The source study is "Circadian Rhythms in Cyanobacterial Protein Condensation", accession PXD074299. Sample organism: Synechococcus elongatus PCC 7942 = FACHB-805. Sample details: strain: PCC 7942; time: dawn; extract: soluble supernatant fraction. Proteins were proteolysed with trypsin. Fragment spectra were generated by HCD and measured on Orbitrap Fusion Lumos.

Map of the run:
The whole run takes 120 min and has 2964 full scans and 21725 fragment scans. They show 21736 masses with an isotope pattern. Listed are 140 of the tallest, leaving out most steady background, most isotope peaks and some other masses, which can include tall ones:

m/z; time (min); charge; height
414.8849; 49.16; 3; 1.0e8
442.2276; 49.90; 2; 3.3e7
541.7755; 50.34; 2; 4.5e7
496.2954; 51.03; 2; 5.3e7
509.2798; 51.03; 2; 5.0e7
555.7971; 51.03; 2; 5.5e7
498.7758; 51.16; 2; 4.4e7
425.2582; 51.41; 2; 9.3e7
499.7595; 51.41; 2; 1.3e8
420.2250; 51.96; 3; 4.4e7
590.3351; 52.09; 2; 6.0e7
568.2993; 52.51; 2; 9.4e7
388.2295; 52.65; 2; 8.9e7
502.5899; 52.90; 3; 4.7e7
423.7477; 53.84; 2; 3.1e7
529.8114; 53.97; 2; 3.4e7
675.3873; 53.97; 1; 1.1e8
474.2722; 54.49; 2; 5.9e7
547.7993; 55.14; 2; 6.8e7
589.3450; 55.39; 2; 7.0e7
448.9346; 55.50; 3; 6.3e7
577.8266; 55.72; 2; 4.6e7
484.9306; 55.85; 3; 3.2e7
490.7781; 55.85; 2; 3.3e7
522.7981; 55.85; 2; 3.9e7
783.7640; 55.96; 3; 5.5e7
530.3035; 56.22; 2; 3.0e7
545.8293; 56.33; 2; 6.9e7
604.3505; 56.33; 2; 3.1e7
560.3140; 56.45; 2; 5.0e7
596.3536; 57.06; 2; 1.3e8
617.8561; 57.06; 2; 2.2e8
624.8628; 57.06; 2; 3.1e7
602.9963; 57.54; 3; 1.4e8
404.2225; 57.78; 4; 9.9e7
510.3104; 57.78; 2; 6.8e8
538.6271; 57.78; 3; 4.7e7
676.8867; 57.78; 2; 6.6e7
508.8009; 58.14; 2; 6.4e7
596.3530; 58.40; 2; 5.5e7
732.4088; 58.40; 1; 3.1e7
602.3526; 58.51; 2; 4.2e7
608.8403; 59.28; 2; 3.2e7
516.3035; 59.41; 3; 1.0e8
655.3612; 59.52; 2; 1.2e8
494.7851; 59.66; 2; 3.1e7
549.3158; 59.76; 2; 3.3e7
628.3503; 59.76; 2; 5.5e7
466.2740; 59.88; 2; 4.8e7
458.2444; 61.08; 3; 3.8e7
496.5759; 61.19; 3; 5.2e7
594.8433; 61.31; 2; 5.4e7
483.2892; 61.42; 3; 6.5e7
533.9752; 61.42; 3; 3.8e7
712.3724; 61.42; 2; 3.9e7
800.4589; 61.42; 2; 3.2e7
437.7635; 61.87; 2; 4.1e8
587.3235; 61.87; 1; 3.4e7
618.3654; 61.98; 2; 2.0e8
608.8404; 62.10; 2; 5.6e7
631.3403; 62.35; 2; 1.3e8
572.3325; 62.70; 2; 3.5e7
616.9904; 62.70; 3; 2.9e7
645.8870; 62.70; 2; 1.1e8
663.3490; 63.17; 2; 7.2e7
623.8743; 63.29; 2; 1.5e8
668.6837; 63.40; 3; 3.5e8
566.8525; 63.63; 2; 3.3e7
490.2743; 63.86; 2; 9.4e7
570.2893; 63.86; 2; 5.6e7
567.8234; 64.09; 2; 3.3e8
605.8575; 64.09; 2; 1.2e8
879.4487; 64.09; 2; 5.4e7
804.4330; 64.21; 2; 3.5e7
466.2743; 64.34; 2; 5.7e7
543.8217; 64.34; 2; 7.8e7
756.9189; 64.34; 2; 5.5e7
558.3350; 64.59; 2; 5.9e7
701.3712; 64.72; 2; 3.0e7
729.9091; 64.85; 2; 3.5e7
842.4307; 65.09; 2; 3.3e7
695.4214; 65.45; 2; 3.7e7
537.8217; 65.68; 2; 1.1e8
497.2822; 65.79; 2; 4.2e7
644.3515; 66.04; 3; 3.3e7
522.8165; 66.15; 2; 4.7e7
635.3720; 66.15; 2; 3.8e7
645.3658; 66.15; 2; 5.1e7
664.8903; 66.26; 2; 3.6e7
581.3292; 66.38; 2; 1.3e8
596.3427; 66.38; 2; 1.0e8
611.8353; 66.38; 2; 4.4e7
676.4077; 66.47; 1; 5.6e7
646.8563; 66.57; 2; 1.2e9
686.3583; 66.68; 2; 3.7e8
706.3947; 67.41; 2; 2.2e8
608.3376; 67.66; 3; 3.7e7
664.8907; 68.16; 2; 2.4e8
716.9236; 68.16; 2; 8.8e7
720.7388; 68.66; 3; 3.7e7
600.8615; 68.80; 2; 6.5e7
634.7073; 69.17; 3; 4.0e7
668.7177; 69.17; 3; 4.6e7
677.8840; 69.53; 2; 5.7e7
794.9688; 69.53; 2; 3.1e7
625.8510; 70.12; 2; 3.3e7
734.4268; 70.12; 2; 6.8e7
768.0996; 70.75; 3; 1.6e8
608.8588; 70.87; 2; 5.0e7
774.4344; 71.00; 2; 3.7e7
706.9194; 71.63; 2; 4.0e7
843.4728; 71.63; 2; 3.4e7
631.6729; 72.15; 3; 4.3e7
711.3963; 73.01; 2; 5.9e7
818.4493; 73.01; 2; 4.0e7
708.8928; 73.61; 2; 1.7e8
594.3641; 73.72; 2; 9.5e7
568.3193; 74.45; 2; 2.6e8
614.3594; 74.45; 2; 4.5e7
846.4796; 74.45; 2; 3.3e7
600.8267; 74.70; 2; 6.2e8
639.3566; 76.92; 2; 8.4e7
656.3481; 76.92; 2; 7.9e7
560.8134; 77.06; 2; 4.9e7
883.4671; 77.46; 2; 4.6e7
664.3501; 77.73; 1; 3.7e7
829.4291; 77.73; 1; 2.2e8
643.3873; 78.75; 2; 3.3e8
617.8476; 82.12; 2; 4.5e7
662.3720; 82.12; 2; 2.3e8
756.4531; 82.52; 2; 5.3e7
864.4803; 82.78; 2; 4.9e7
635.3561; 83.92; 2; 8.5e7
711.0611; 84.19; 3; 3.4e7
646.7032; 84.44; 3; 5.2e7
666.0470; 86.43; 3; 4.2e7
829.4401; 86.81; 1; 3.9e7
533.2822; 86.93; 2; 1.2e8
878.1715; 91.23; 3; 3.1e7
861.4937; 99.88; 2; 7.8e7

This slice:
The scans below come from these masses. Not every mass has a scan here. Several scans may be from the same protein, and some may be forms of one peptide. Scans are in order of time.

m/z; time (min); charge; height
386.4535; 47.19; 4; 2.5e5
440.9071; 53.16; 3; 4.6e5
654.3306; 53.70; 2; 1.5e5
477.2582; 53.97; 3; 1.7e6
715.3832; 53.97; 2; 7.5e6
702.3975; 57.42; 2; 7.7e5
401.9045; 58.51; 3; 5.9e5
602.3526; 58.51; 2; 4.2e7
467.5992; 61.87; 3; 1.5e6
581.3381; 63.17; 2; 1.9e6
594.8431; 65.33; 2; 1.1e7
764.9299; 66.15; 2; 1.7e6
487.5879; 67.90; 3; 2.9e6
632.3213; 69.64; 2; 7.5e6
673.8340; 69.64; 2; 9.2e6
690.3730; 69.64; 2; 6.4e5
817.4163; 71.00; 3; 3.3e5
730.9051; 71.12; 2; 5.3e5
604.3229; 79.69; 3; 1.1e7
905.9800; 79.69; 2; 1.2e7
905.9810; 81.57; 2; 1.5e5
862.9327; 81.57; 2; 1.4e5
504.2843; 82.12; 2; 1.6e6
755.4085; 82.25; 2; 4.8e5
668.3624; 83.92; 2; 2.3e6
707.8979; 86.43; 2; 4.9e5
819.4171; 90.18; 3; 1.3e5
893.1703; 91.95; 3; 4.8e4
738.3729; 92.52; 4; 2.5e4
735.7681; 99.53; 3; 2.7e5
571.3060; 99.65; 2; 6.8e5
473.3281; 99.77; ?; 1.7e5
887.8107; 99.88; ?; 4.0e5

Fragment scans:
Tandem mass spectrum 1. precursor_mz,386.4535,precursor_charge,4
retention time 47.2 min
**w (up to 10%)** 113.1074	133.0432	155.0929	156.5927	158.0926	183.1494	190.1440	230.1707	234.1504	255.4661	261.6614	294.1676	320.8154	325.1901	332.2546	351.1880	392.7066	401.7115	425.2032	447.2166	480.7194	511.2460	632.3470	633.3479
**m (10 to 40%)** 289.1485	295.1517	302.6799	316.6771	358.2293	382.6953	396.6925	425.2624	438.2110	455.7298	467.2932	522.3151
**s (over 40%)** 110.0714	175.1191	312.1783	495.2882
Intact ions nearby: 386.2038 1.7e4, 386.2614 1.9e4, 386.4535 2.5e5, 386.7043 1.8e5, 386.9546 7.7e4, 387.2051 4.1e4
Identified fragments: 175.1191 (y_1), 312.1783 (y_2), 156.5927 (y_2²⁺), 425.2624 (y_3), 522.3151 (y_4), 261.6614 (y_4²⁺), 358.2293 (b_2), 495.2882 (b_3), 632.3470 (b_4), 316.6771 (b_4²⁺), 396.6925 (b_5²⁺), 447.2166 (b_6²⁺), 511.2460 (b_7²⁺), 158.0926 (y_1-NH3), 294.1676 (y_2-H2O), 295.1517 (y_2-NH3), 633.3479 (y_5-NH3), 438.2110 (b_6-H2O²⁺), 467.2932 (a_3), 110.0714 (H immonium), 133.0432 (C(cam) immonium), 230.1707 (tag ion)
Candidate sequences:
1. [TMT6plex]-AGHHC[Carbamidomethyl]TQPLHR (0.99)
Protein: cysteine desulfurase (Synpcc7942_1738, Q31MF1)

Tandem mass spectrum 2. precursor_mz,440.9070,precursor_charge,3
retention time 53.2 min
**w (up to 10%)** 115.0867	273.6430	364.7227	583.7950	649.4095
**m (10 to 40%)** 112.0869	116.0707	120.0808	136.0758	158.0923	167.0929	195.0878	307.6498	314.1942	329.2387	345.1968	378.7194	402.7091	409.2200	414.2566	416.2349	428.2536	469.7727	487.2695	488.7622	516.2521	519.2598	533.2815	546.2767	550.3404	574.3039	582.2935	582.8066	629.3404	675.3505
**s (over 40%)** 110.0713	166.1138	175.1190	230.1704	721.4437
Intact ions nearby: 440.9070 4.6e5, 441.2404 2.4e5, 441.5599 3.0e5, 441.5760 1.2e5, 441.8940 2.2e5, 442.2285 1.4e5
Identified fragments: 175.1190 (y_1), 166.1138 (y_2²⁺), 533.2815 (y_4), 488.7622 (y_9²⁺), 345.1968 (b_1), 416.2349 (b_2), 487.2695 (b_3), 574.3039 (b_4), 675.3505 (b_5), 158.0923 (y_1-NH3), 314.1942 (y_2-NH3), 516.2521 (y_4-NH3), 629.3404 (y_5-NH3), 112.0869 (R-NH3 immonium), 230.1704 (tag ion)
Candidate sequences:
1. [TMT6plex]-DAASTLSDRR (0.99)
Protein: Chromosome partition protein Smc (smc, Q5N0D2)

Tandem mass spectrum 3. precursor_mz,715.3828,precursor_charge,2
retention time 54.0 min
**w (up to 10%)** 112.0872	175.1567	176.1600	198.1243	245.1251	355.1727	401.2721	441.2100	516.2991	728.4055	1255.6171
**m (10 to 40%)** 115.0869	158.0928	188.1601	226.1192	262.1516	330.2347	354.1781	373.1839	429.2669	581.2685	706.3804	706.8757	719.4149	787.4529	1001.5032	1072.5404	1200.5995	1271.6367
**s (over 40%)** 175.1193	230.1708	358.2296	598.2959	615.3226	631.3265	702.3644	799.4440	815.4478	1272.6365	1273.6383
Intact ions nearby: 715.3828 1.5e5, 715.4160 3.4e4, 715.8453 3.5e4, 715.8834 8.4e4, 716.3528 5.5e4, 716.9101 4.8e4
Identified fragments: 175.1193 (y_1), 262.1516 (y_2), 615.3226 (y_5), 728.4055 (y_6), 799.4440 (y_7), 1001.5032 (y_9), 1072.5404 (y_10), 358.2296 (b_1), 429.2669 (b_2), 516.2991 (b_3), 631.3265 (b_4), 702.3644 (b_5), 815.4478 (b_6), 158.0928 (y_1-NH3), 245.1251 (y_2-NH3), 373.1839 (y_3-NH3), 598.2959 (y_5-NH3), 330.2347 (a_1), 401.2721 (a_2), 787.4529 (a_6), 706.3804 (precursor-H2O²⁺), 706.8757 (precursor-NH3²⁺), 198.1243 (internal PQ-CO), 226.1192 (internal PQ), 354.1781 (internal PQQ), 441.2100 (internal PQQS), 112.0872 (R-NH3 immonium), 230.1708 (tag ion)
Candidate sequences:
1. [TMT6plex]-QASDAIPQQSR (0.99)
Protein: DNA gyrase subunit A (gyrA, Q31RN3)

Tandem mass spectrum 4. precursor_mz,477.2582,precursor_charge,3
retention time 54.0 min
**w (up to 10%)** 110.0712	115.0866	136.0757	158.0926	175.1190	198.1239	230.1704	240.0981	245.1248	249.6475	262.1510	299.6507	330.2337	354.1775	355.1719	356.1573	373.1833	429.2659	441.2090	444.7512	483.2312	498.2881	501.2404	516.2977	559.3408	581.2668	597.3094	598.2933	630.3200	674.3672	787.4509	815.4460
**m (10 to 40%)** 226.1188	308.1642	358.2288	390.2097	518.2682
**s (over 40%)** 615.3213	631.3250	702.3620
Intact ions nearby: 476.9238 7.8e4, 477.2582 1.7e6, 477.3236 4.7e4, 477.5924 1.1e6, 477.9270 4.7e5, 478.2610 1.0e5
The same neutral mass as scan 3, in a different charge state and at about the same time. The peaks in common include that scan's b_2, b_3, b_4, b_5, b_6, y_1, y_2 and y_5.
Identified fragments: 175.1190 (y_1), 262.1510 (y_2), 390.2097 (y_3), 518.2682 (y_4), 615.3213 (y_5), 308.1642 (y_5²⁺), 358.2288 (b_1), 429.2659 (b_2), 516.2977 (b_3), 631.3250 (b_4), 702.3620 (b_5), 815.4460 (b_6), 158.0926 (y_1-NH3), 245.1248 (y_2-NH3), 373.1833 (y_3-NH3), 597.3094 (y_5-H2O), 598.2933 (y_5-NH3), 299.6507 (y_5-NH3²⁺), 498.2881 (b_3-H2O), 330.2337 (a_1), 674.3672 (a_5), 787.4509 (a_6), 198.1239 (internal PQ-CO), 226.1188 (internal PQ), 354.1775 (internal PQQ), 441.2090 (internal PQQS), 230.1704 (tag ion)
Candidate sequences:
1. [TMT6plex]-QASDAIPQQSR (0.99)
Protein: DNA gyrase subunit A (gyrA, Q31RN3)

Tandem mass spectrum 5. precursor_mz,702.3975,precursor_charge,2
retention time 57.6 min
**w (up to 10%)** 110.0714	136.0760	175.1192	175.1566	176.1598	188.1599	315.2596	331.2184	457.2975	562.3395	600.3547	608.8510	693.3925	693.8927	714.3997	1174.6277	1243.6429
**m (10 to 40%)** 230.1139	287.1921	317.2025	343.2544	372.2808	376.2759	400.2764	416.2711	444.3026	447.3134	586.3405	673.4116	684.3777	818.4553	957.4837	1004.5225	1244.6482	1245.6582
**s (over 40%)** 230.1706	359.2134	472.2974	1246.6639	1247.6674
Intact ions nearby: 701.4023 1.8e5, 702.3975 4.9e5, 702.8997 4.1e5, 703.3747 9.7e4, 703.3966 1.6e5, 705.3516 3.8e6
Identified fragments: 376.2759 (y_1), 447.3134 (y_2), 562.3395 (y_3), 818.4553 (y_6), 1004.5225 (y_8), 287.1921 (b_1), 400.2764 (b_2), 457.2975 (b_3), 586.3405 (b_4), 714.3997 (b_6), 957.4837 (b_8), 372.2808 (a_2), 693.3925 (precursor-H2O²⁺), 693.8927 (precursor-NH3²⁺), 230.1706 (tag ion)
Candidate sequences:
1. [TMT6plex]-GLGEGAQN[Deamidated]AK[TMT6plex] (0.98)
Protein: Large ribosomal subunit protein uL5 (rplE, Q31L19)

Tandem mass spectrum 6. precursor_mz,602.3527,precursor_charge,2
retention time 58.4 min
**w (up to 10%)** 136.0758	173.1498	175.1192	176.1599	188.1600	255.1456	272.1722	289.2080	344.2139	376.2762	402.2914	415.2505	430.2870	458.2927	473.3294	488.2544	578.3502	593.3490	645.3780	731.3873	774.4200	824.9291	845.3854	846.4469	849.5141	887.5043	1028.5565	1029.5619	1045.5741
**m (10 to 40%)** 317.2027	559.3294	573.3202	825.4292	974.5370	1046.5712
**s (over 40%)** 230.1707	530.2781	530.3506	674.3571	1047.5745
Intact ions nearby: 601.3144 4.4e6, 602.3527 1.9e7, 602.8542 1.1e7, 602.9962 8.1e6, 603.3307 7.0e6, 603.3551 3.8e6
Identified fragments: 376.2762 (y_1), 473.3294 (y_2), 530.3506 (y_3), 645.3780 (y_4), 774.4200 (y_5), 887.5043 (y_6), 317.2027 (b_1), 430.2870 (b_2), 559.3294 (b_3), 674.3571 (b_4), 289.2080 (a_1), 402.2914 (a_2), 593.3490 (precursor-H2O²⁺), 230.1707 (tag ion)
Candidate sequences:
1. [TMT6plex]-SLEDGPK[TMT6plex] (0.99)
Protein: Anti-sigma factor antagonist (Synpcc7942_2121, Q31LB8)

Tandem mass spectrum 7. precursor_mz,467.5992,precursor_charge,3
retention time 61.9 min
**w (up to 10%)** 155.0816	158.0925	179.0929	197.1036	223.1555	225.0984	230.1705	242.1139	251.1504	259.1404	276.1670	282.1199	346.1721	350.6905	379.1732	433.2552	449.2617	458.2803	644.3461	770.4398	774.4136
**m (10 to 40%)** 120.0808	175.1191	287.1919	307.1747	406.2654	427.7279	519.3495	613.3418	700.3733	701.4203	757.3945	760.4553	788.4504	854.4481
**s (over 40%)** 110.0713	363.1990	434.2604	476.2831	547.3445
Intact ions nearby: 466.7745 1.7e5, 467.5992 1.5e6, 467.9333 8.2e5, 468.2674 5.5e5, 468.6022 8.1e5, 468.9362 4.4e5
Identified fragments: 175.1191 (y_1), 276.1670 (y_2), 363.1990 (y_3), 476.2831 (y_4), 613.3418 (y_5), 307.1747 (y_5²⁺), 700.3733 (y_6), 350.6905 (y_6²⁺), 757.3945 (y_7), 854.4481 (y_8), 427.7279 (y_8²⁺), 287.1919 (b_1), 434.2604 (b_2), 547.3445 (b_3), 701.4203 (b_5), 788.4504 (b_6), 158.0925 (y_1-NH3), 259.1404 (y_2-NH3), 346.1721 (y_3-NH3), 770.4398 (b_6-H2O), 406.2654 (a_2), 519.3495 (a_3), 760.4553 (a_6), 155.0816 (internal PG), 197.1036 (internal SH-CO), 223.1555 (internal HI-CO), 225.0984 (internal SH), 242.1139 (internal PGS), 251.1504 (internal HI), 282.1199 (internal GSH), 379.1732 (internal PGSH), 110.0713 (H immonium), 120.0808 (F immonium), 230.1705 (tag ion)
Candidate sequences:
1. [TMT6plex]-GFIPGSHISTR (0.99)
Protein: Small ribosomal subunit protein bS1 (rpsA, P46228)

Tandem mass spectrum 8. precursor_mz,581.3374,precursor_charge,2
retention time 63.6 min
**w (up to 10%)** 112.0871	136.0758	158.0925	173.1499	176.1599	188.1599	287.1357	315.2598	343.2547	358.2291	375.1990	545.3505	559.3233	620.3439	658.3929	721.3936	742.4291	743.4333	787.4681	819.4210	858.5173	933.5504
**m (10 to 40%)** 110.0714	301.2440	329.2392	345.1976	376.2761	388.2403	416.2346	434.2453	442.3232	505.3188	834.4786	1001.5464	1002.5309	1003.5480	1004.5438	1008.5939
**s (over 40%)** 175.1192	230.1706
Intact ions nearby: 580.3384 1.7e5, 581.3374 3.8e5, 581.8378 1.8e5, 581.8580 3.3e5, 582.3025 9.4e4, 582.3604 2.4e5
Identified fragments: 175.1192 (y_1), 375.1990 (y_3), 819.4210 (y_7), 343.2547 (b_1), 545.3505 (b_3), 858.5173 (b_6), 158.0925 (y_1-NH3), 287.1357 (y_2-NH3), 315.2598 (a_1), 112.0871 (R-NH3 immonium), 230.1706 (tag ion)
Candidate sequences:
1. [TMT6plex]-LTTIEAER (0.99)
Protein: Chromosome partition protein Smc (smc, Q5N0D2)

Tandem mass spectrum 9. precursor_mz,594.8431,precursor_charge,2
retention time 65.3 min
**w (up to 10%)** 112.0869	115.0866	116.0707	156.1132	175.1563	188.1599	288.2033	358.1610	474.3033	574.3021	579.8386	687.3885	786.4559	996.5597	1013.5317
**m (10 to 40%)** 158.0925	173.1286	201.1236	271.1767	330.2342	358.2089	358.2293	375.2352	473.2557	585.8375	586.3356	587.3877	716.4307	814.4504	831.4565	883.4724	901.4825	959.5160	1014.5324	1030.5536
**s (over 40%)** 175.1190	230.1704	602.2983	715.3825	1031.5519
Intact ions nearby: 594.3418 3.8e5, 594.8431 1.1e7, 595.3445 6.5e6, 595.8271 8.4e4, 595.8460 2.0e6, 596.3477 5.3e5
Identified fragments: 175.1190 (y_1), 288.2033 (y_2), 375.2352 (y_3), 474.3033 (y_4), 587.3877 (y_5), 716.4307 (y_6), 831.4565 (y_7), 358.2293 (b_1), 473.2557 (b_2), 602.2983 (b_3), 715.3825 (b_4), 814.4504 (b_5), 901.4825 (b_6), 158.0925 (y_1-NH3), 271.1767 (y_2-NH3), 358.2089 (y_3-NH3), 883.4724 (b_6-H2O), 996.5597 (b_7-H2O), 330.2342 (a_1), 574.3021 (a_3), 687.3885 (a_4), 786.4559 (a_5), 585.8375 (precursor-H2O²⁺), 586.3356 (precursor-NH3²⁺), 173.1286 (internal SL-CO), 201.1236 (internal SL), 358.1610 (internal DEL), 112.0869 (R-NH3 immonium), 230.1704 (tag ion)
Candidate sequences:
1. [TMT6plex]-QDELVSLR (0.99)
Protein: DNA gyrase subunit A (gyrA, Q31RN3)

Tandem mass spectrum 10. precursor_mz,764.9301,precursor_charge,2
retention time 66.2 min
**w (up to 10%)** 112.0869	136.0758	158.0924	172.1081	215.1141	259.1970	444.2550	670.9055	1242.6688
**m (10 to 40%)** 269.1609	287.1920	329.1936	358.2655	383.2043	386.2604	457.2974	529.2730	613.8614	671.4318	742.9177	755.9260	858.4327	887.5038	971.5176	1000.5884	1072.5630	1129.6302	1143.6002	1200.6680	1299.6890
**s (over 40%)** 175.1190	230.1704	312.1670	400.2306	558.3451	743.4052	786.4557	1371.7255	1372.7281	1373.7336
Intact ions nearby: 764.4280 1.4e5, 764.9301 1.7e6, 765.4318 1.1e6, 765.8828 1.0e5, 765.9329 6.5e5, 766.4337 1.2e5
Identified fragments: 175.1190 (y_1), 329.1936 (y_3), 400.2306 (y_4), 529.2730 (y_5), 743.4052 (y_7), 858.4327 (y_8), 971.5176 (y_9), 1072.5630 (y_10), 1143.6002 (y_11), 1242.6688 (y_12), 287.1920 (b_1), 386.2604 (b_2), 457.2974 (b_3), 558.3451 (b_4), 671.4318 (b_5), 786.4557 (b_6), 887.5038 (b_7), 1000.5884 (b_8), 1129.6302 (b_9), 1200.6680 (b_10), 158.0924 (y_1-NH3), 215.1141 (y_2-NH3), 312.1670 (y_3-NH3), 383.2043 (y_4-NH3), 259.1970 (a_1), 358.2655 (a_2), 755.9260 (precursor-H2O²⁺), 112.0869 (R-NH3 immonium), 230.1704 (tag ion)
Candidate sequences:
1. [TMT6plex]-GVATIDTIEAPGR (0.99)
Protein: DNA gyrase subunit A (gyrA, Q31RN3)

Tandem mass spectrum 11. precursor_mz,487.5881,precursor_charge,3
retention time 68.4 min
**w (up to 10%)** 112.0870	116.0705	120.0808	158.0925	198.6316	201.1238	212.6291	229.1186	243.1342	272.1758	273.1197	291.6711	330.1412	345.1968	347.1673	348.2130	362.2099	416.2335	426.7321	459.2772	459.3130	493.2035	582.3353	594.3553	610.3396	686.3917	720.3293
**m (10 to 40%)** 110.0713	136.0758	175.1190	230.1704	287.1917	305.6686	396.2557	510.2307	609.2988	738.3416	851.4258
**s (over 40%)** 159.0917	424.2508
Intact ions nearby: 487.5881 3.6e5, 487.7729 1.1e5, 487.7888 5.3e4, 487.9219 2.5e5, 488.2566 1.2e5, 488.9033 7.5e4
Identified fragments: 175.1190 (y_1), 347.1673 (y_3), 510.2307 (y_4), 609.2988 (y_5), 738.3416 (y_6), 851.4258 (y_7), 287.1917 (b_1), 424.2508 (b_2), 212.6291 (b_2²⁺), 305.6686 (b_3²⁺), 362.2099 (b_4²⁺), 426.7321 (b_5²⁺), 158.0925 (y_1-NH3), 273.1197 (y_2-NH3), 330.1412 (y_3-NH3), 493.2035 (y_4-NH3), 720.3293 (y_6-H2O), 396.2557 (a_2), 582.3353 (a_3), 201.1238 (internal EV-CO), 229.1186 (internal EV), 243.1342 (internal LE), 110.0713 (H immonium), 112.0870 (R-NH3 immonium), 136.0758 (Y immonium), 159.0917 (W immonium), 230.1704 (tag ion)
Candidate sequences:
1. [TMT6plex]-GHWLEVYGDR (0.99)
Protein: Probable oxidoreductase (Synpcc7942_1665, Q31MM4)

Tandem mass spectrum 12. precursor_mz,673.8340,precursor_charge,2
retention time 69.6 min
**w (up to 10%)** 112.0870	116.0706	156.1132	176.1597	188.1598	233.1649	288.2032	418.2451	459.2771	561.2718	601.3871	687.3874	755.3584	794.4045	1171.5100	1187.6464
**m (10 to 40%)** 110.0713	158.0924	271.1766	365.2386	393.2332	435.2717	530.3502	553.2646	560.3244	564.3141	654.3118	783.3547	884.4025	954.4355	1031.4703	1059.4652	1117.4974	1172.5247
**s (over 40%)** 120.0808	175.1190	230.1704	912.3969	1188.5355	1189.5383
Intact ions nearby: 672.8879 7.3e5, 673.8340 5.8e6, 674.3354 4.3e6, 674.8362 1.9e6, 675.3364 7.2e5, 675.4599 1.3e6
Identified fragments: 175.1190 (y_1), 288.2032 (y_2), 435.2717 (y_3), 564.3141 (y_4), 794.4045 (y_6), 954.4355 (y_7), 393.2332 (b_1), 553.2646 (b_2), 654.3118 (b_3), 783.3547 (b_4), 912.3969 (b_5), 1059.4652 (b_6), 158.0924 (y_1-NH3), 271.1766 (y_2-NH3), 418.2451 (y_3-NH3), 365.2386 (a_1), 755.3584 (a_4), 884.4025 (a_5), 1031.4703 (a_6), 112.0870 (R-NH3 immonium), 120.0808 (F immonium), 230.1704 (tag ion)
Candidate sequences:
1. [TMT6plex]-YC[Carbamidomethyl]TEEFLR (0.99)
Protein: Chaperon-like protein for quinone binding in photosystem II (Synpcc7942_2425, Q31KG4)

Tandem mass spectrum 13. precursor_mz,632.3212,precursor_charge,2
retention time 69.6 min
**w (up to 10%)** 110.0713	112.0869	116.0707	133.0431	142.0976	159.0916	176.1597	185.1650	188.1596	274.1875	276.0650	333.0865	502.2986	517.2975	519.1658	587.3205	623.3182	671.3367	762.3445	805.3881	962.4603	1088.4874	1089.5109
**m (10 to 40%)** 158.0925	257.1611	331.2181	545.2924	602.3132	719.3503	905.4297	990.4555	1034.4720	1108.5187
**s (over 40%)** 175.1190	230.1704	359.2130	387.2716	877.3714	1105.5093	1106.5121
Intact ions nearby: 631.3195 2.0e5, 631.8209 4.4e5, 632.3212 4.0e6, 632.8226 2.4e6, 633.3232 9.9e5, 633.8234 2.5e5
Identified fragments: 175.1190 (y_1), 274.1875 (y_2), 387.2716 (y_3), 502.2986 (y_4), 719.3503 (y_6), 905.4297 (y_7), 359.2130 (b_1), 545.2924 (b_2), 602.3132 (b_3), 762.3445 (b_4), 877.3714 (b_5), 990.4555 (b_6), 158.0925 (y_1-NH3), 257.1611 (y_2-NH3), 331.2181 (a_1), 517.2975 (a_2), 962.4603 (a_6), 623.3182 (precursor-H2O²⁺), 276.0650 (internal C[Carbamidomethyl]D), 333.0865 (internal GC[Carbamidomethyl]D), 519.1658 (internal WGC[Carbamidomethyl]D), 112.0869 (R-NH3 immonium), 133.0431 (C(cam) immonium), 159.0916 (W immonium), 230.1704 (tag ion)
Candidate sequences:
1. [TMT6plex]-EWGC[Carbamidomethyl]DLVR (0.99)
Protein: Chaperon-like protein for quinone binding in photosystem II (Synpcc7942_2425, Q31KG4)

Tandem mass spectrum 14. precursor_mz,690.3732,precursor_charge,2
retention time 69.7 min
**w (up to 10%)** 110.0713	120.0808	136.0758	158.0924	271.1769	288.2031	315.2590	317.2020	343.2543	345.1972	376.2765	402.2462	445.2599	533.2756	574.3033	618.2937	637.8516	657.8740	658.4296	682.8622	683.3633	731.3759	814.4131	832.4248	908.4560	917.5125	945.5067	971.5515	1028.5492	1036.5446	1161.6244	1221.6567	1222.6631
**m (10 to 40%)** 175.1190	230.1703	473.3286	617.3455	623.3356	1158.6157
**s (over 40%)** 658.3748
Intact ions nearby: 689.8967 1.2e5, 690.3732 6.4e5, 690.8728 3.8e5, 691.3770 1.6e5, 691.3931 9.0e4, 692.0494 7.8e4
Identified fragments: 175.1190 (y_1), 288.2031 (y_2), 345.1972 (b_1), 618.2937 (b_4), 731.3759 (b_5), 832.4248 (b_6), 945.5067 (b_7), 158.0924 (y_1-NH3), 271.1769 (y_2-NH3), 971.5515 (y_9-CH4SO), 814.4131 (b_6-H2O), 1028.5492 (b_8-CH4SO), 317.2020 (a_1), 917.5125 (a_7), 658.3748 (precursor-CH4SO²⁺), 230.1703 (tag ion)
Candidate sequences:
1. [TMT6plex]-DSGELTLM[Oxidation]LR (0.99)
Protein: Extracellular solute-binding protein, family 3 (Synpcc7942_0076, Q31S61)

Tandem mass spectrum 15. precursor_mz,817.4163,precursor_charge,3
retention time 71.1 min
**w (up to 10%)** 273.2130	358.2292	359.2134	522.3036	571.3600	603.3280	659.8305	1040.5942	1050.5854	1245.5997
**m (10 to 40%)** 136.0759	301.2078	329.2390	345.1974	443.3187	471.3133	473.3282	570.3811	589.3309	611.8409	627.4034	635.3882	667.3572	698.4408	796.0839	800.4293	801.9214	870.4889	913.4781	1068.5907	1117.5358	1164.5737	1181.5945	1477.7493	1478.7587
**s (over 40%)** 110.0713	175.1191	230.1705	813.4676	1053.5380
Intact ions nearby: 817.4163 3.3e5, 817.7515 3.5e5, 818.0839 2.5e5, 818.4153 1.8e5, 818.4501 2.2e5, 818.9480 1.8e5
Identified fragments: 175.1191 (y_1), 522.3036 (y_4), 635.3882 (y_5), 913.4781 (y_7), 1117.5358 (y_9), 1245.5997 (y_10), 301.2078 (b_1), 358.2292 (b_2), 471.3133 (b_3), 570.3811 (b_4), 627.4034 (b_5), 698.4408 (b_6), 813.4676 (b_7), 870.4889 (b_8), 1068.5907 (b_10), 603.3280 (b_11²⁺), 667.3572 (b_12²⁺), 1053.5380 (y_9-CH4SO), 1181.5945 (y_10-CH4SO), 1050.5854 (b_10-H2O), 273.2130 (a_1), 443.3187 (a_3), 1040.5942 (a_10), 796.0839 (precursor-CH4SO³⁺), 110.0713 (H immonium), 136.0759 (Y immonium), 230.1705 (tag ion)
Candidate sequences:
1. [TMT6plex]-AGIVGADGPTHQGM[Oxidation]YDIAYLR (0.99)
Protein: 1-deoxy-D-xylulose-5-phosphate synthase (dxs, Q8GAA0)

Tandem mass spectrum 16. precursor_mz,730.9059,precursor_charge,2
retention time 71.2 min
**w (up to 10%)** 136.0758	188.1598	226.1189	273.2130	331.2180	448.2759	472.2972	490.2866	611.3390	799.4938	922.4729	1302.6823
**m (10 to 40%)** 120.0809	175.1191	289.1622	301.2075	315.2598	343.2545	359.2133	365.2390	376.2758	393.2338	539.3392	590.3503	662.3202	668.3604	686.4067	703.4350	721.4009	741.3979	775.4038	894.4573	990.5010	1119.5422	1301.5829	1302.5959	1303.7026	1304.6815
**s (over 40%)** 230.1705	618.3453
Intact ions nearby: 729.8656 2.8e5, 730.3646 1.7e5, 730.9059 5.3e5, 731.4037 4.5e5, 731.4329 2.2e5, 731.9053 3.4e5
Identified fragments: 376.2758 (y_1), 539.3392 (y_2), 686.4067 (y_3), 799.4938 (y_4), 359.2133 (b_1), 662.3202 (b_4), 775.4038 (b_5), 922.4729 (b_6), 331.2180 (a_1), 120.0809 (F immonium), 136.0758 (Y immonium), 230.1705 (tag ion)
Candidate sequences:
1. [TMT6plex]-ESTDIFYK[TMT6plex] (0.99)
Protein: Thiosulphate-binding protein (Synpcc7942_1722, Q31MG7)

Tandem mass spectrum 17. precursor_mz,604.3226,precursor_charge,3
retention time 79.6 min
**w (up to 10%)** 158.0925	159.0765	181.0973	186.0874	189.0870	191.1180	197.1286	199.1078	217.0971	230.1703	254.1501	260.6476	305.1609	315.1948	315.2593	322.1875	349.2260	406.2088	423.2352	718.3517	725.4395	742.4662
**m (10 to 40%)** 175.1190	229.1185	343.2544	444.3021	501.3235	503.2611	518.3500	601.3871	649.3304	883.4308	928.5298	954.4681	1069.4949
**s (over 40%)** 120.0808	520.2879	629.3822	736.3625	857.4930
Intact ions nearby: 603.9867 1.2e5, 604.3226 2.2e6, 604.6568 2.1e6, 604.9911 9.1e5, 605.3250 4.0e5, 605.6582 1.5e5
Identified fragments: 175.1190 (y_1), 322.1875 (y_2), 423.2352 (y_3), 520.2879 (y_4), 260.6476 (y_4²⁺), 649.3304 (y_5), 736.3625 (y_6), 883.4308 (y_7), 954.4681 (y_8), 1069.4949 (y_9), 343.2544 (b_1), 444.3021 (b_2), 501.3235 (b_3), 629.3822 (b_4), 742.4662 (b_5), 857.4930 (b_6), 928.5298 (b_7), 158.0925 (y_1-NH3), 305.1609 (y_2-NH3), 406.2088 (y_3-NH3), 503.2611 (y_4-NH3), 718.3517 (y_6-H2O), 725.4395 (b_5-NH3), 315.2593 (a_1), 601.3871 (a_4), 159.0765 (internal TG), 181.0973 (internal PT-H2O), 186.0874 (internal GQ), 199.1078 (internal PT), 229.1185 (internal LD), 120.0808 (F immonium), 230.1703 (tag ion)
Candidate sequences:
1. [TMT6plex]-LTGQLDAFSEPTFR (0.99)
Protein: Anti-sigma factor antagonist (Synpcc7942_2121, Q31LB8)

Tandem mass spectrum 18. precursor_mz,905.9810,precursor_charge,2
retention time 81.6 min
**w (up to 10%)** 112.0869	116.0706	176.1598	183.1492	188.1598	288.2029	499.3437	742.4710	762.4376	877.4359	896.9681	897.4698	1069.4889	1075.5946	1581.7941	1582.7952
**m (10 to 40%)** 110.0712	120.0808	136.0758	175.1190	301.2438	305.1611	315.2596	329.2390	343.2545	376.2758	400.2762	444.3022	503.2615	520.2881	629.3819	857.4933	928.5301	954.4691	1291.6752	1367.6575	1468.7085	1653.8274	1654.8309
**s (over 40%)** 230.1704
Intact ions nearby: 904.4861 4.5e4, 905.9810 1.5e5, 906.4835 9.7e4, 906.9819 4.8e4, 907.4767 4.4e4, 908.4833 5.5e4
Same neutral mass as scan 17, at another charge, but 2 min later. Shared peaks include scan 17's b_4, b_5, b_6, b_7, y_1, y_4, y_8 and y_9.
Identified fragments: 175.1190 (y_1), 520.2881 (y_4), 954.4691 (y_8), 1069.4889 (y_9), 1367.6575 (y_12), 1468.7085 (y_13), 343.2545 (b_1), 444.3022 (b_2), 629.3819 (b_4), 742.4710 (b_5), 857.4933 (b_6), 928.5301 (b_7), 1075.5946 (b_8), 1291.6752 (b_10), 305.1611 (y_2-NH3), 503.2615 (y_4-NH3), 315.2596 (a_1), 896.9681 (precursor-H2O²⁺), 897.4698 (precursor-NH3²⁺), 112.0869 (R-NH3 immonium), 120.0808 (F immonium), 230.1704 (tag ion)
Candidate sequences:
1. [TMT6plex]-LTGQLDAFSEPTFR (0.99)
Protein: Anti-sigma factor antagonist (Synpcc7942_2121, Q31LB8)

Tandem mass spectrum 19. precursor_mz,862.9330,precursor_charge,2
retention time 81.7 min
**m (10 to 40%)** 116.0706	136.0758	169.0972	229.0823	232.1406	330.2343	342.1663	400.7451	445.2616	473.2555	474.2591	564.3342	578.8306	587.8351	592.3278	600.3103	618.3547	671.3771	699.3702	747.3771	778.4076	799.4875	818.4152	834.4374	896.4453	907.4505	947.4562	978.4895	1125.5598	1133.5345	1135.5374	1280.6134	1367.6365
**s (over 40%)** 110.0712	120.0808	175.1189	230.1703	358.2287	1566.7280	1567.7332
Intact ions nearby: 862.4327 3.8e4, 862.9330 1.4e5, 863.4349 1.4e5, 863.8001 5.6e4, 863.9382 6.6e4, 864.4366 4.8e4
Identified fragments: 175.1189 (y_1), 232.1406 (y_2), 600.3103 (y_6), 747.3771 (y_7), 818.4152 (y_8), 947.4562 (y_9), 1133.5345 (y_10), 1280.6134 (y_11), 1367.6365 (y_12), 358.2287 (b_1), 445.2616 (b_2), 592.3278 (b_3), 778.4076 (b_4), 907.4505 (b_5), 978.4895 (b_6), 1125.5598 (b_7), 330.2343 (a_1), 564.3342 (a_3), 169.0972 (internal PA), 120.0808 (F immonium), 230.1703 (tag ion)
Candidate sequences:
1. [TMT6plex]-QSFWEAFPAAEGR (0.99)
Protein: Uncharacterized protein (Synpcc7942_0652, Q31QI5)

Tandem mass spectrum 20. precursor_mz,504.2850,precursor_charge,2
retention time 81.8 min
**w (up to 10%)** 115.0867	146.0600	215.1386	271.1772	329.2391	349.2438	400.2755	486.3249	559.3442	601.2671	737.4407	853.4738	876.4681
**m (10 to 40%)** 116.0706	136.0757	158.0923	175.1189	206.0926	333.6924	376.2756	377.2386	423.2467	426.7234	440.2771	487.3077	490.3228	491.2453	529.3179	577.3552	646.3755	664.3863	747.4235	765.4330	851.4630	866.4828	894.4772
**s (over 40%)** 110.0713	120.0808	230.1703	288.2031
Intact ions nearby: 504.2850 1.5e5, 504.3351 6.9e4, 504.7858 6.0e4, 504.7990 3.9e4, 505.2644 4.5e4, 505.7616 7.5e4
Identified fragments: nothing assigned
Candidate sequences: none found

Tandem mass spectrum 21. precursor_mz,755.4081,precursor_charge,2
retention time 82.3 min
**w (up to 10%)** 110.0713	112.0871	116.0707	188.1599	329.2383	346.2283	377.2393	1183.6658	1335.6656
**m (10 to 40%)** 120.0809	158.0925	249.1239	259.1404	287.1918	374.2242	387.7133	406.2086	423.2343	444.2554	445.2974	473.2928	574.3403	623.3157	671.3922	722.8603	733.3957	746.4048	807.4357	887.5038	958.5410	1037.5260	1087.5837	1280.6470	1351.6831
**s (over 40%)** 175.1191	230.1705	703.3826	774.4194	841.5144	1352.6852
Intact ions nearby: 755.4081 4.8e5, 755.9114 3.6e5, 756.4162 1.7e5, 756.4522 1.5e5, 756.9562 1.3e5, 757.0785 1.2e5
Identified fragments: 175.1191 (y_1), 423.2343 (y_3), 623.3157 (y_5), 807.4357 (y_7), 1037.5260 (y_9), 287.1918 (b_1), 374.2242 (b_2), 473.2928 (b_3), 574.3403 (b_4), 703.3826 (b_5), 774.4194 (b_6), 887.5038 (b_7), 958.5410 (b_8), 1087.5837 (b_9), 158.0925 (y_1-NH3), 259.1404 (y_2-NH3), 406.2086 (y_3-NH3), 346.2283 (a_2), 445.2974 (a_3), 746.4048 (precursor-H2O²⁺), 249.1239 (internal FT), 112.0871 (R-NH3 immonium), 120.0809 (F immonium), 230.1705 (tag ion)
Candidate sequences:
1. [TMT6plex]-GSVTEAIAEFTR (0.99)
Protein: Ribosomal RNA small subunit methyltransferase I (rsmI, Q31RW3)

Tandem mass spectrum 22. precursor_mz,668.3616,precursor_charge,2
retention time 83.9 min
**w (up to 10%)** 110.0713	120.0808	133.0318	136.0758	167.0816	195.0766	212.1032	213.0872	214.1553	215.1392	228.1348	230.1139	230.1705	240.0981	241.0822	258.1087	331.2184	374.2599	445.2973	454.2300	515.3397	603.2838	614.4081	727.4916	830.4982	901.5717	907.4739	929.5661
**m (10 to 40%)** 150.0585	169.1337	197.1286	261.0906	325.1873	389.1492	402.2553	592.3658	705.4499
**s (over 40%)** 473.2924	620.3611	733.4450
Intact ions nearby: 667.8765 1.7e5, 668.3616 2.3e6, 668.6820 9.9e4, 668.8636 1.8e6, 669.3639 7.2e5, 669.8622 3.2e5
Identified fragments: 150.0585 (y_1), 603.2838 (y_5), 331.2184 (b_1), 402.2553 (b_2), 473.2924 (b_3), 620.3611 (b_4), 733.4450 (b_5), 830.4982 (b_6), 929.5661 (b_7), 261.0906 (y_2-H2O), 389.1492 (y_3-H2O), 374.2599 (a_2), 445.2973 (a_3), 592.3658 (a_4), 705.4499 (a_5), 901.5717 (a_7), 169.1337 (internal PV-CO), 197.1286 (internal PV), 228.1348 (internal VQ), 230.1139 (internal QE-CO), 240.0981 (internal QE-H2O), 258.1087 (internal QE), 325.1873 (internal PVQ), 454.2300 (internal PVQE), 120.0808 (F immonium), 230.1705 (tag ion)
Candidate sequences:
1. [TMT6plex]-TAAFLPVQEM (0.99)
Protein: Small ribosomal subunit protein bS1 (rpsA, P46228)

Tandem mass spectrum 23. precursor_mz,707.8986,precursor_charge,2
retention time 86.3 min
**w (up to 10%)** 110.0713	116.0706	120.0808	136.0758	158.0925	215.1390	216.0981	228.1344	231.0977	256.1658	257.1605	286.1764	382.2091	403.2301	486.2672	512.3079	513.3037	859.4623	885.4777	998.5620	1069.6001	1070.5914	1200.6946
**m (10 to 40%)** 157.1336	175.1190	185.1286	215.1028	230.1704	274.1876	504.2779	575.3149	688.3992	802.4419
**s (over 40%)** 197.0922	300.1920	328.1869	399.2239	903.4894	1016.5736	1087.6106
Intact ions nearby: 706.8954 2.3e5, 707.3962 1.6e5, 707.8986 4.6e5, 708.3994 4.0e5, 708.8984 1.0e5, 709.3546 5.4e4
Identified fragments: 175.1190 (y_1), 274.1876 (y_2), 403.2301 (y_3), 504.2779 (y_4), 575.3149 (y_5), 688.3992 (y_6), 802.4419 (y_7), 903.4894 (y_8), 1016.5736 (y_9), 1087.6106 (y_10), 1200.6946 (y_11), 215.1028 (b_2), 328.1869 (b_3), 399.2239 (b_4), 512.3079 (b_5), 158.0925 (y_1-NH3), 257.1605 (y_2-NH3), 486.2672 (y_4-H2O), 885.4777 (y_8-H2O), 998.5620 (y_9-H2O), 1069.6001 (y_10-H2O), 1070.5914 (y_10-NH3), 197.0922 (b_2-H2O), 116.0706 (a_1), 300.1920 (a_3), 157.1336 (internal AI-CO), 185.1286 (internal AI), 215.1390 (internal LT), 216.0981 (internal TN), 228.1344 (internal NL), 231.0977 (internal TE), 256.1658 (internal AIA), 286.1764 (internal ALT)
Candidate sequences:
1. [Acetyl]-TAIALTNLATEVR (0.99)
Protein: cysteine desulfurase (Synpcc7942_1738, Q31MF1)

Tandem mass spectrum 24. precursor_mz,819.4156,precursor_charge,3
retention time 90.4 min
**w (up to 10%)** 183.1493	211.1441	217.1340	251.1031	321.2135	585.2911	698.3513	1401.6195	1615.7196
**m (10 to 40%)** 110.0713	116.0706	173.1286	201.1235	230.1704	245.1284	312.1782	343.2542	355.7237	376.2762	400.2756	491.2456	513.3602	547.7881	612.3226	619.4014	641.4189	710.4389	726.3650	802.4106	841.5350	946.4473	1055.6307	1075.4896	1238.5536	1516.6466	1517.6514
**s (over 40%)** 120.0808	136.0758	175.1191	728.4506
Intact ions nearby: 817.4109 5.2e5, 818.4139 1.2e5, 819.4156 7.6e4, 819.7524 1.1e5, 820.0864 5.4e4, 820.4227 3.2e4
Identified fragments: 175.1191 (y_1), 312.1782 (y_2), 612.3226 (y_5), 726.3650 (y_6), 946.4473 (y_8), 1075.4896 (y_9), 1238.5536 (y_10), 1401.6195 (y_11), 1516.6466 (y_12), 1615.7196 (y_13), 400.2756 (b_2), 513.3602 (b_3), 641.4189 (b_4), 728.4506 (b_5), 841.5350 (b_6), 1055.6307 (b_8), 710.4389 (b_5-H2O), 173.1286 (internal SL-CO), 201.1235 (internal SL), 491.2456 (internal LVDY), 110.0713 (H immonium), 136.0758 (Y immonium), 230.1704 (tag ion), 1517.6514 (y_12 iso1)
Candidate sequences:
1. [TMT6plex]-AVIQSLVDYYEGYNSNVHR (0.99)
Protein: cysteine desulfurase (Synpcc7942_1738, Q31MF1)

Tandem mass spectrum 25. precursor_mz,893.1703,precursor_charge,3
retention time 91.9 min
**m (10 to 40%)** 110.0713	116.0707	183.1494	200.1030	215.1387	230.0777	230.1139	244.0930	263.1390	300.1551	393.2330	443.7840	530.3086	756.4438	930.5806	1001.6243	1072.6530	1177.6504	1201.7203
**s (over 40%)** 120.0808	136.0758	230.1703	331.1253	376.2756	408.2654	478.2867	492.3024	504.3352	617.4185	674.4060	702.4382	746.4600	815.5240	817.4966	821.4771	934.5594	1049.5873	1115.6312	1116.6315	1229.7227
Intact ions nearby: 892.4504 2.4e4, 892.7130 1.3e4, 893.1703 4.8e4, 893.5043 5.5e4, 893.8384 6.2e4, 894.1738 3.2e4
Identified fragments: 376.2756 (y_1), 504.3352 (y_2), 617.4185 (y_3), 746.4600 (y_4), 817.4966 (y_5), 930.5806 (y_6), 1001.6243 (y_7), 1072.6530 (y_8), 478.2867 (b_2), 674.4060 (b_4), 821.4771 (b_5), 934.5594 (b_6), 1049.5873 (b_7), 1177.6504 (b_8), 492.3024 (y_7-H2O²⁺), 200.1030 (internal QA), 230.1139 (internal QT), 244.0930 (internal N[Deamidated]Q), 120.0808 (F immonium), 230.1703 (tag ion)
Candidate sequences:
1. [TMT6plex]-TFPVFIN[Deamidated]QTQAQAALAELQK[TMT6plex] (0.98)
Protein: Tic22-like (Synpcc7942_1862, Q31M27)

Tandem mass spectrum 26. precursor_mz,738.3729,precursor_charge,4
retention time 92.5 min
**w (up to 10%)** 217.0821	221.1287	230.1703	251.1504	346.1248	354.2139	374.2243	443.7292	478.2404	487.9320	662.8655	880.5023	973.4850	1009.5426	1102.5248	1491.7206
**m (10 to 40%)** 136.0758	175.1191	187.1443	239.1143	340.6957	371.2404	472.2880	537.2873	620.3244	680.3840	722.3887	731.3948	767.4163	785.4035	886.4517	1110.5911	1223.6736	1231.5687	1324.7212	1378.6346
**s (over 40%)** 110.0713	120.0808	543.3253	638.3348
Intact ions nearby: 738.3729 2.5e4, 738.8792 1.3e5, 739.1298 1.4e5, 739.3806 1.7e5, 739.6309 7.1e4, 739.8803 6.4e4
Identified fragments: nothing assigned
Candidate sequences: unidentified
Some peaks fit a peptide that may have been co-isolated: [TMT6plex]-SGYTFTSEEFIHTITELSHATPVR (4+, m/z 738.88): 175.1191 (y_1), 371.2404 (y_3), 374.2243 (b_2), 472.2880 (y_4), 537.2873 (b_3), 543.3253 (y_5), 638.3348 (b_4), 680.3840 (y_6), 767.4163 (y_7), 785.4035 (b_5), 880.5023 (y_8), 886.4517 (b_6), 973.4850 (b_7), 1009.5426 (y_9), 1102.5248 (b_8), 1110.5911 (y_10), 1223.6736 (y_11), 1231.5687 (b_9), 1324.7212 (y_12), 1378.6346 (b_10), 1491.7206 (b_11)

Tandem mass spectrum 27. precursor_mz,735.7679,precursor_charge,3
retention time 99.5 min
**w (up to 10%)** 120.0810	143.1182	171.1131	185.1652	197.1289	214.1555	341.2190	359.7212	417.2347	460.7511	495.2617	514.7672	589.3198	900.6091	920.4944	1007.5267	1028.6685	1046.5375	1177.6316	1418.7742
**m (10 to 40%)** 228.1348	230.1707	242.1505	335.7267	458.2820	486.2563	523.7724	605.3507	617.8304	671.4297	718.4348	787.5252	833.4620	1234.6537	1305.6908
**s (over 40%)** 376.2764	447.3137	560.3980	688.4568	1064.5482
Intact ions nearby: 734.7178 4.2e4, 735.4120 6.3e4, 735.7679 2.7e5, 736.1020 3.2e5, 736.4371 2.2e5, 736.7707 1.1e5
Identified fragments: 376.2764 (y_1), 447.3137 (y_2), 560.3980 (y_3), 688.4568 (y_4), 787.5252 (y_5), 900.6091 (y_6), 1028.6685 (y_8), 458.2820 (b_2), 605.3507 (b_3), 718.4348 (b_4), 833.4620 (b_5), 920.4944 (b_6), 1007.5267 (b_7), 1064.5482 (b_8), 1177.6316 (b_9), 1234.6537 (b_10), 1305.6908 (b_11), 1418.7742 (b_12), 671.4297 (y_4-NH3), 1046.5375 (b_8-H2O), 143.1182 (internal GL-CO), 171.1131 (internal GL), 214.1555 (internal QL-CO), 228.1348 (internal VQ), 242.1505 (internal QL), 341.2190 (internal LVQ), 120.0810 (F immonium), 230.1707 (tag ion)
Candidate sequences:
1. [TMT6plex]-IDFIDSSGLGALVQLAK[TMT6plex] (0.99)
Protein: Anti-sigma factor antagonist (Synpcc7942_2121, Q31LB8)

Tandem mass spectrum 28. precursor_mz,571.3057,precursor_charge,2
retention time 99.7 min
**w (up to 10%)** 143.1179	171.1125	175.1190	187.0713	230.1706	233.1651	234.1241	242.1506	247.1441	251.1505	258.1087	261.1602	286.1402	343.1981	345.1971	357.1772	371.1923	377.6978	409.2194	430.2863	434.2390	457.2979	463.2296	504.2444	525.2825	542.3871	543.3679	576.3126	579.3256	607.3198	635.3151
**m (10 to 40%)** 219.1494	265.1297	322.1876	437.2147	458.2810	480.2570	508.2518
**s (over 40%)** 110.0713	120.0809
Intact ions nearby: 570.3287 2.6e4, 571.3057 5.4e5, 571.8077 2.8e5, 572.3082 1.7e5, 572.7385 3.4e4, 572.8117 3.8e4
Identified fragments: nothing assigned
Candidate sequences: unidentified

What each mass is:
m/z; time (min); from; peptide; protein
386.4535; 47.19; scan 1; [TMT6plex]-AGHHC[Carbamidomethyl]TQPLHR; cysteine desulfurase (Q31MF1)
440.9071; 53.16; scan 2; [TMT6plex]-DAASTLSDRR; smc
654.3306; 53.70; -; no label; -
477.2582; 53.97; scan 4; [TMT6plex]-QASDAIPQQSR; gyrA
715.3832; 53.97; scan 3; [TMT6plex]-QASDAIPQQSR; gyrA
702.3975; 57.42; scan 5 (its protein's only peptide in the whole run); [TMT6plex]-GLGEGAQN[Deamidated]AK[TMT6plex]; rplE (rests on one peptide)
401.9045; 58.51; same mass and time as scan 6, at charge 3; [TMT6plex]-SLEDGPK[TMT6plex]; Anti-sigma factor antagonist (Q31LB8)
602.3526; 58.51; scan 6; [TMT6plex]-SLEDGPK[TMT6plex]; Anti-sigma factor antagonist (Q31LB8)
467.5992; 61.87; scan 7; [TMT6plex]-GFIPGSHISTR; rpsA
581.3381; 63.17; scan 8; [TMT6plex]-LTTIEAER; smc
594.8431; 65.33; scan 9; [TMT6plex]-QDELVSLR; gyrA
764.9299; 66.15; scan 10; [TMT6plex]-GVATIDTIEAPGR; gyrA
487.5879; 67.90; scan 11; [TMT6plex]-GHWLEVYGDR; Probable oxidoreductase (Q31MM4)
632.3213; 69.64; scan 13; [TMT6plex]-EWGC[Carbamidomethyl]DLVR; Chaperon-like protein for quinone binding in photosystem II (Q31KG4)
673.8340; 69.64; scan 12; [TMT6plex]-YC[Carbamidomethyl]TEEFLR; Chaperon-like protein for quinone binding in photosystem II (Q31KG4)
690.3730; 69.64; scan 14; [TMT6plex]-DSGELTLM[Oxidation]LR; Extracellular solute-binding protein, family 3 (Q31S61)
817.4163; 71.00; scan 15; [TMT6plex]-AGIVGADGPTHQGM[Oxidation]YDIAYLR; dxs
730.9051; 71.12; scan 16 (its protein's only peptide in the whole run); [TMT6plex]-ESTDIFYK[TMT6plex]; Thiosulphate-binding protein (Q31MG7) (rests on one peptide)
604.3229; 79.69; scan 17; [TMT6plex]-LTGQLDAFSEPTFR; Anti-sigma factor antagonist (Q31LB8)
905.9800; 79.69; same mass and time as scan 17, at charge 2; [TMT6plex]-LTGQLDAFSEPTFR; Anti-sigma factor antagonist (Q31LB8)
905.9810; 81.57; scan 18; [TMT6plex]-LTGQLDAFSEPTFR; Anti-sigma factor antagonist (Q31LB8)
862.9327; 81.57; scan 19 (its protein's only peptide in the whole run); [TMT6plex]-QSFWEAFPAAEGR; Uncharacterized protein (Q31QI5) (rests on one peptide)
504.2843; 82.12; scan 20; no label; -
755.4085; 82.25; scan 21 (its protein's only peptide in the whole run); [TMT6plex]-GSVTEAIAEFTR; rsmI (rests on one peptide)
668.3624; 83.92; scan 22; [TMT6plex]-TAAFLPVQEM; rpsA
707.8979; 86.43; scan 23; [Acetyl]-TAIALTNLATEVR; cysteine desulfurase (Q31MF1)
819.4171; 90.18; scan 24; [TMT6plex]-AVIQSLVDYYEGYNSNVHR; cysteine desulfurase (Q31MF1)
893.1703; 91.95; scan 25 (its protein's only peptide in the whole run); [TMT6plex]-TFPVFIN[Deamidated]QTQAQAALAELQK[TMT6plex]; Tic22-like (Q31M27) (rests on one peptide)
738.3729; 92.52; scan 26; no label; -
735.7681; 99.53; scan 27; [TMT6plex]-IDFIDSSGLGALVQLAK[TMT6plex]; Anti-sigma factor antagonist (Q31LB8)
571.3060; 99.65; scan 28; no label; -
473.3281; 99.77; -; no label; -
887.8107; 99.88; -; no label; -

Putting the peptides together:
- Scans 1, 23 and 24: 3 peptides of cysteine desulfurase (Synpcc7942_1738, Q31MF1). These scans cover residues 2-14, 43-61 and 369-379 of its 419 residues.
- Scans 2 and 8: 2 peptides of Chromosome partition protein Smc (smc, Q5N0D2). These scans cover residues 733-742 and 1025-1032 of its 1195 residues.
- Scans 3, 4, 9 and 10: 3 peptides of DNA gyrase subunit A (gyrA, Q31RN3). These scans cover residues 244-256, 776-783 and 803-813 of its 856 residues.
- Scans 6, 17, 18 and 27: 3 peptides of Anti-sigma factor antagonist (Synpcc7942_2121, Q31LB8). These scans cover residues 34-47, 53-59 and 68-84 of its 130 residues.
- Scans 7 and 22: 2 peptides of Small ribosomal subunit protein bS1 (rpsA, P46228). These scans cover residues 55-64 and 143-153 of its 307 residues.
- Scans 12 and 13: 2 peptides of Chaperon-like protein for quinone binding in photosystem II (Synpcc7942_2425, Q31KG4). These scans cover residues 42-49 and 126-133 of its 320 residues.